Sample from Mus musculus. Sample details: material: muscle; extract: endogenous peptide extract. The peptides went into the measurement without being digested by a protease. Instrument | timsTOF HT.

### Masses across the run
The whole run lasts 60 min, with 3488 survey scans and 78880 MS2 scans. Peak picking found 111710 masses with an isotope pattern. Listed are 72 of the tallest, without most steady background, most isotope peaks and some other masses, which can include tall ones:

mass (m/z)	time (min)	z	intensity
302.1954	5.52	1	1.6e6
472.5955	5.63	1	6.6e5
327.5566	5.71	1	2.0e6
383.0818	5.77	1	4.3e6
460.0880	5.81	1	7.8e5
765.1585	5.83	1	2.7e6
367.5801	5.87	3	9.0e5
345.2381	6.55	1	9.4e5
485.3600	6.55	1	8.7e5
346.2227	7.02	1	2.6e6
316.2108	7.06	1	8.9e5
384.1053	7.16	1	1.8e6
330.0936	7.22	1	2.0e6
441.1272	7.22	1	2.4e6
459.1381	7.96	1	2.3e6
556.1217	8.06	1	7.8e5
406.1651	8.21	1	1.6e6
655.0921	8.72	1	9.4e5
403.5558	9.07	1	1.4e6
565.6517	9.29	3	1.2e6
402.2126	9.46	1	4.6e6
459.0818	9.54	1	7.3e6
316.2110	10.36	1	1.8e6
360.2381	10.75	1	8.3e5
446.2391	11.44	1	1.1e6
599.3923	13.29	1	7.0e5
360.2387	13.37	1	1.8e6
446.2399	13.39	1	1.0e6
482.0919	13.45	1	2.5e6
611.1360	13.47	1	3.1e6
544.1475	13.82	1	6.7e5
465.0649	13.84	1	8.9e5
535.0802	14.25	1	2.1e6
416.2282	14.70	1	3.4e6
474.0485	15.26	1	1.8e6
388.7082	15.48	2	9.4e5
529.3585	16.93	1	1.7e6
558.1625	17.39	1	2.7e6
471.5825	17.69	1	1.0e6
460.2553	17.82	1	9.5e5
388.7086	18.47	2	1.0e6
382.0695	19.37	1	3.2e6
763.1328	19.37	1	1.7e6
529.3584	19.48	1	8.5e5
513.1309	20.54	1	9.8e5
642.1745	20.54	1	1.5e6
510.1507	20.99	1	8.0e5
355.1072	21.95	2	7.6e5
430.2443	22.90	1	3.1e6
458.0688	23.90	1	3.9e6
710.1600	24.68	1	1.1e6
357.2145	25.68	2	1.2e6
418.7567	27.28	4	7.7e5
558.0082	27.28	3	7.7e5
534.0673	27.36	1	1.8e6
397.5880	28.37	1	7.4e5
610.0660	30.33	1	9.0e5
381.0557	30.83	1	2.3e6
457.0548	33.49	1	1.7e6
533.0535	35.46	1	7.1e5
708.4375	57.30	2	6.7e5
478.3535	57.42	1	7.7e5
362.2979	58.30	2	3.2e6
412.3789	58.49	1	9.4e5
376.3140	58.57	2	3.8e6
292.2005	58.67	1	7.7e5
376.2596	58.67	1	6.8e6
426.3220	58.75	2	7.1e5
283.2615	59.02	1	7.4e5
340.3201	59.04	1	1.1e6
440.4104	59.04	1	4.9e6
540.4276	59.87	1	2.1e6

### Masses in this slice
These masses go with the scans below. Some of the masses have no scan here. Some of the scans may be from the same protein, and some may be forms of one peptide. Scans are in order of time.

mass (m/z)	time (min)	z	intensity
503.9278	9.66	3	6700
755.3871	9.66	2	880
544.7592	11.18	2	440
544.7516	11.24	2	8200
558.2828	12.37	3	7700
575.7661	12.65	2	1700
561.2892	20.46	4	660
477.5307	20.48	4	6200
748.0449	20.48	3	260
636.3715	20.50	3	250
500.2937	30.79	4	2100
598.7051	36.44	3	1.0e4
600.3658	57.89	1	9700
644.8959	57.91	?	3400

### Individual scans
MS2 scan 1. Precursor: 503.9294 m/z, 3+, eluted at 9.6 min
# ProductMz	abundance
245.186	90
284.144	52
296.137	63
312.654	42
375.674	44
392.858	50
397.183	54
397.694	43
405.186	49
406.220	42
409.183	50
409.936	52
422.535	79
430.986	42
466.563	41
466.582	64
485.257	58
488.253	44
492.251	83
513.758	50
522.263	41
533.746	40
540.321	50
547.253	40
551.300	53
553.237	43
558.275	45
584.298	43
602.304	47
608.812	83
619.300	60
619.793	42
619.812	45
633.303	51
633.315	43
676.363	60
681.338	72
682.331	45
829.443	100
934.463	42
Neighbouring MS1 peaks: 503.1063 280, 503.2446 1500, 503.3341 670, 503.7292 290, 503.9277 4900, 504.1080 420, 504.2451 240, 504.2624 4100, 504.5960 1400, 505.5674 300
Peak identities: {"y2": 245.186, "y5": 540.321, "y8": 829.443, "y11++": 551.300, "y12++": 608.812, "b4": 409.183, "b6": 553.237, "b7": 681.338, "b13++": 633.303, "y8-H2O++": 406.220, "b8-H2O++": 375.674, "int TGH": 296.137, "int TTGH": 397.183}
Ranked matches:
#1 GHVDSGKSTTTGHLI: 0.90
Protein: Elongation factor 1-alpha 1 (Eef1a1, P10126) (or a close relative)

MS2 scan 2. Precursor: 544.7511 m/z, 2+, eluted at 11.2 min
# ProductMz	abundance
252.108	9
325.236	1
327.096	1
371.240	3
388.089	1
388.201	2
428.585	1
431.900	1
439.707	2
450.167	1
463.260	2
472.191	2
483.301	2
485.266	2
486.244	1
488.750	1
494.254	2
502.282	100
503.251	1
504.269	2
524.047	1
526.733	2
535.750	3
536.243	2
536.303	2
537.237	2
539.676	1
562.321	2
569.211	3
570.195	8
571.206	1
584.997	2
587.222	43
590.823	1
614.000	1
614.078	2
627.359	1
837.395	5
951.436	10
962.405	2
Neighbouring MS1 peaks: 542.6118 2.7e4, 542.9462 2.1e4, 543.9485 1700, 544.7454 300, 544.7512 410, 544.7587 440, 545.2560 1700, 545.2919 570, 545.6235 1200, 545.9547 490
Peak identities: {"y4": 502.282, "y7": 837.395, "y8": 951.436, "b2": 252.108, "b4": 472.191, "b5": 587.222, "y3-NH3": 388.201, "b5-H2O": 569.211, "b5-NH3": 570.195, "parent-H2O++": 535.750, "parent-NH3++": 536.243}
Ranked matches:
#1 HNGYDPRVM: 0.99
Protein: Creatine kinase S-type, mitochondrial (Ckmt2, Q6P8J7)

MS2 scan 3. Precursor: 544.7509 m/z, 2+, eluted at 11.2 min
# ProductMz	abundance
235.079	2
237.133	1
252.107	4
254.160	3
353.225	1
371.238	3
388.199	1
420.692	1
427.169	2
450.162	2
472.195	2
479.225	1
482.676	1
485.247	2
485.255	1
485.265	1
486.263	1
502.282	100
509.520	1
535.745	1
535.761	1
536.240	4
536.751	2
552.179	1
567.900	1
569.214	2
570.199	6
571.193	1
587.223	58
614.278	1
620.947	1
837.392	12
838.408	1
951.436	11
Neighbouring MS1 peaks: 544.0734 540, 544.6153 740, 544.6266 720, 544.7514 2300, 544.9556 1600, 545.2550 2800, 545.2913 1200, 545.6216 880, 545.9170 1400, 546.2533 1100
Same precursor as scan 2 and at about the same time. The peaks in common include that scan's b2, b4, b5, y4, y7 and y8.
Peak identities: {"y4": 502.282, "y7": 837.392, "y8": 951.436, "b2": 252.107, "b4": 472.195, "b5": 587.223, "b7++": 420.692, "y3-NH3": 388.199, "y4-NH3": 485.255, "b5-H2O": 569.214, "b5-NH3": 570.199, "parent-H2O++": 535.745, "parent-NH3++": 536.240, "int PR": 254.160, "int NGYD": 450.162}
Ranked matches:
#1 HNGYDPRVM: 0.99
Protein: Creatine kinase S-type, mitochondrial (Ckmt2, Q6P8J7)

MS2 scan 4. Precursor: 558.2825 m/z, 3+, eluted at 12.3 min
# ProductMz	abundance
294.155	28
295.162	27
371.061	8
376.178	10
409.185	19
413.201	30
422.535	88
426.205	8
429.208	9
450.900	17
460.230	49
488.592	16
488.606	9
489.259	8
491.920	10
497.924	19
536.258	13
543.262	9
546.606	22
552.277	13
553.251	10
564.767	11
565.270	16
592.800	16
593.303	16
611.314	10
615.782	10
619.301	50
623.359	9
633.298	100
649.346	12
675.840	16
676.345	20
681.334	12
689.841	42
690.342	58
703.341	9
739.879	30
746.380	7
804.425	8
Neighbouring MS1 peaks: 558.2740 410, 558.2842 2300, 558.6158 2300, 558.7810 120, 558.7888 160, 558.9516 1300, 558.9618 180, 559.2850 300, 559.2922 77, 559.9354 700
Compared with scan 1, this peptide measures about 163.06 Da heavier. Shared peaks include that scan's b4, b7 and b13++. Moved by the same mass, divided by the ion's charge: that scan's y12++ to 690.342 (y13++ here).
Peak identities: {"y2": 295.162, "y7": 804.425, "y13++": 690.342, "y14++": 739.879, "b3": 294.155, "b4": 409.185, "b7": 681.334, "b11++": 536.258, "b12++": 564.767, "b13++": 633.298, "b14++": 689.841, "b15++": 746.380, "b8-NH3++": 376.178, "b9-H2O++": 426.205, "parent-H2O+++": 552.277, "b12++ M+1": 565.270}
Ranked matches:
#1 GHVDSGKSTTTGHLIY: 0.99
Protein: Elongation factor 1-alpha 1 (Eef1a1, P10126) (or a close relative)

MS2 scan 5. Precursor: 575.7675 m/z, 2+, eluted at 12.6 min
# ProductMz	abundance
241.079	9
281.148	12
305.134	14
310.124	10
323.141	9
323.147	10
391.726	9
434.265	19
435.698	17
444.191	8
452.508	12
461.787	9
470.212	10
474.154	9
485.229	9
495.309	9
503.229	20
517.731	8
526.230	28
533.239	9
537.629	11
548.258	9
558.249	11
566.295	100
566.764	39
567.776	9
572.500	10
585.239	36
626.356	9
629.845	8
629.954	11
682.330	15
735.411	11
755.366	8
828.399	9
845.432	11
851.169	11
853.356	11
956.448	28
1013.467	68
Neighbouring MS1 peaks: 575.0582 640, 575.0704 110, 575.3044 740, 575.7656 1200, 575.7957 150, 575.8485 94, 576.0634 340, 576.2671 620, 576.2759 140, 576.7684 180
Peak identities: {"y2": 281.148, "y4": 566.295, "y6": 828.399, "y7": 956.448, "y8": 1013.467, "b3": 323.147, "b4": 470.212, "b5": 585.239, "b7++": 435.698, "b3-H2O": 305.134, "b7-NH3": 853.356, "parent-H2O++": 566.764}
Ranked matches:
#1 HGQFDERYV: 0.99
Protein: Creatine kinase S-type, mitochondrial (Ckmt2, Q6P8J7)

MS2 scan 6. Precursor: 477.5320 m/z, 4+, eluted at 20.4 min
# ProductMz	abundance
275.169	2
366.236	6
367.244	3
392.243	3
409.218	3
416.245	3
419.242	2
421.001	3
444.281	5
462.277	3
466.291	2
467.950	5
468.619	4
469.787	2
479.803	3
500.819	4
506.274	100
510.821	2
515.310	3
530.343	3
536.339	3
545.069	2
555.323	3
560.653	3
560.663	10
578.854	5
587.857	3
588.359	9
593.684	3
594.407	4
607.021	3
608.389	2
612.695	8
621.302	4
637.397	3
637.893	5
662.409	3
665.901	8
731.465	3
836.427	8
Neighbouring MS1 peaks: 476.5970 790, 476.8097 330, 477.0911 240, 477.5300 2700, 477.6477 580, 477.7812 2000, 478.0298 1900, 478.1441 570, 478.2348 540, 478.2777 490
Peak identities: {"y3": 409.218, "y4": 506.274, "y5": 621.302, "y7": 836.427, "y14+++": 560.663, "y15+++": 593.684, "y16+++": 612.695, "b9++": 479.803, "b10++": 536.339, "b13+++": 467.950, "int RIP": 367.244}
Ranked matches:
#1 AGVHVRIPKLSKDPRFS: 0.99
Protein: Creatine kinase S-type, mitochondrial (Ckmt2, Q6P8J7)

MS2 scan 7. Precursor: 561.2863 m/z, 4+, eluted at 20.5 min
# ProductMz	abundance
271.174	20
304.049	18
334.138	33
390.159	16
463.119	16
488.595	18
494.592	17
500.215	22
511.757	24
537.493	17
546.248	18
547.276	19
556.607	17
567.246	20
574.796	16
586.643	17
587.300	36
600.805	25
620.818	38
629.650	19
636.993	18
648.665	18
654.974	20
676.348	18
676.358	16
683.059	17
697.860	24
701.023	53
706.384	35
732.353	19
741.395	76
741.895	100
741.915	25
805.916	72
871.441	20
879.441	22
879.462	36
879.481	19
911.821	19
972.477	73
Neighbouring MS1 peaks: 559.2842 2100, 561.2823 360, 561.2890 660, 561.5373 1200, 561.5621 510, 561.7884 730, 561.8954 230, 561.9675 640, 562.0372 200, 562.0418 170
Peak identities: {"y11++": 620.818, "y14++": 741.395, "y14+++": 494.592, "y15++": 805.916, "y16++": 879.441, "y16+++": 586.643, "y17+++": 629.650, "y18++": 972.477, "y18+++": 648.665, "b13-NH3++": 600.805, "int GEF": 334.138, "y14++ M+1": 741.895}
Ranked matches:
#1 AAGVGEFEAGISKNGQTREHAL: 0.90
Protein: Elongation factor 1-alpha 1 (Eef1a1, P10126) (or a close relative)

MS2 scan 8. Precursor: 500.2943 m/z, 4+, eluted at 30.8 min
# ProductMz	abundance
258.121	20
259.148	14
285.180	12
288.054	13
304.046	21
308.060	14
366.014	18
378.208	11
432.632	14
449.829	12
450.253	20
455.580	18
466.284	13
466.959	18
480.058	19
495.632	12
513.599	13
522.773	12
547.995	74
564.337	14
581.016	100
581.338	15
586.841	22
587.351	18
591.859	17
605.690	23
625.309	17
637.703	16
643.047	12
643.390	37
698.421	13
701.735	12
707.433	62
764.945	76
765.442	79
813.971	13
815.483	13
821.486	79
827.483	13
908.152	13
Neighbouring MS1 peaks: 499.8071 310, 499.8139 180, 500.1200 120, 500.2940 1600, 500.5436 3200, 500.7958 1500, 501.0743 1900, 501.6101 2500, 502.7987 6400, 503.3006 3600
Peak identities: {"y10++": 586.841, "y11++": 643.390, "y12++": 707.433, "y13++": 764.945, "y14++": 821.486, "y14+++": 547.995, "y15+++": 581.016, "y16+++": 643.047, "b2": 258.121, "y7-NH3": 827.483, "y12-H2O++": 698.421, "y13++ M+1": 765.442}
Ranked matches:
#1 AWVLDKLKAERERGITI: 0.90
Protein: Elongation factor 1-alpha 1 (Eef1a1, P10126) (or a close relative)

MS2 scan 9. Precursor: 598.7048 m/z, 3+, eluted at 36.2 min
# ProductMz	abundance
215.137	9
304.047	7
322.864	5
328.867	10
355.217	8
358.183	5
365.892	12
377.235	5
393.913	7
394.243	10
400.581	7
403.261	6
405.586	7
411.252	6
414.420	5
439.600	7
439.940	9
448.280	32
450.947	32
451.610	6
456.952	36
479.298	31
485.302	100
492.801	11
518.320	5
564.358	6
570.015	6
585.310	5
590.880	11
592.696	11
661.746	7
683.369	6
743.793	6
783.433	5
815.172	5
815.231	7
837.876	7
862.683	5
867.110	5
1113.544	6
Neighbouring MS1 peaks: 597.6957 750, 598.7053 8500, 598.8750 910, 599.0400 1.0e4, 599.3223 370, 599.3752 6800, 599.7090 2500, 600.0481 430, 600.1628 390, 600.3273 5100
Peak identities: no assignments
Ranked matches: no confident match

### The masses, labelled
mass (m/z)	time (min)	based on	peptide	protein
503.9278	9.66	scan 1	GHVDSGKSTTTGHLI	Eef1a1 (or a close relative)
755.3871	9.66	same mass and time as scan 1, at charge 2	GHVDSGKSTTTGHLI	Eef1a1 (or a close relative)
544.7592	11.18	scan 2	HNGYDPRVM	Ckmt2
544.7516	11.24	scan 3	HNGYDPRVM	Ckmt2
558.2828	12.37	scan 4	GHVDSGKSTTTGHLIY	Eef1a1 (or a close relative)
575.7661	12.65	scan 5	HGQFDERYV	Ckmt2
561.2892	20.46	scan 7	AAGVGEFEAGISKNGQTREHAL	Eef1a1 (or a close relative)
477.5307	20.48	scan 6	AGVHVRIPKLSKDPRFS	Ckmt2
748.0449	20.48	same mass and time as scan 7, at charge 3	AAGVGEFEAGISKNGQTREHAL	Eef1a1 (or a close relative)
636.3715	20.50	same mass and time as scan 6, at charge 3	AGVHVRIPKLSKDPRFS	Ckmt2
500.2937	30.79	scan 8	AWVLDKLKAERERGITI	Eef1a1 (or a close relative)
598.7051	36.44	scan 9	not assigned	-
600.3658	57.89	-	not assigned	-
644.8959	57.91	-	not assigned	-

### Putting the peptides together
- Scans 1, 4, 7 and 8: 4 peptides of Elongation factor 1-alpha 1 (Eef1a1, P10126). These scans cover residues 14-29, 57-73 and 117-138 of its 462 residues. Each could also come from a close relative.
- Scans 2, 3, 5 and 6: 3 peptides of Creatine kinase S-type, mitochondrial (Ckmt2, Q6P8J7). These scans cover residues 131-139, 152-160 and 327-343 of its 419 residues.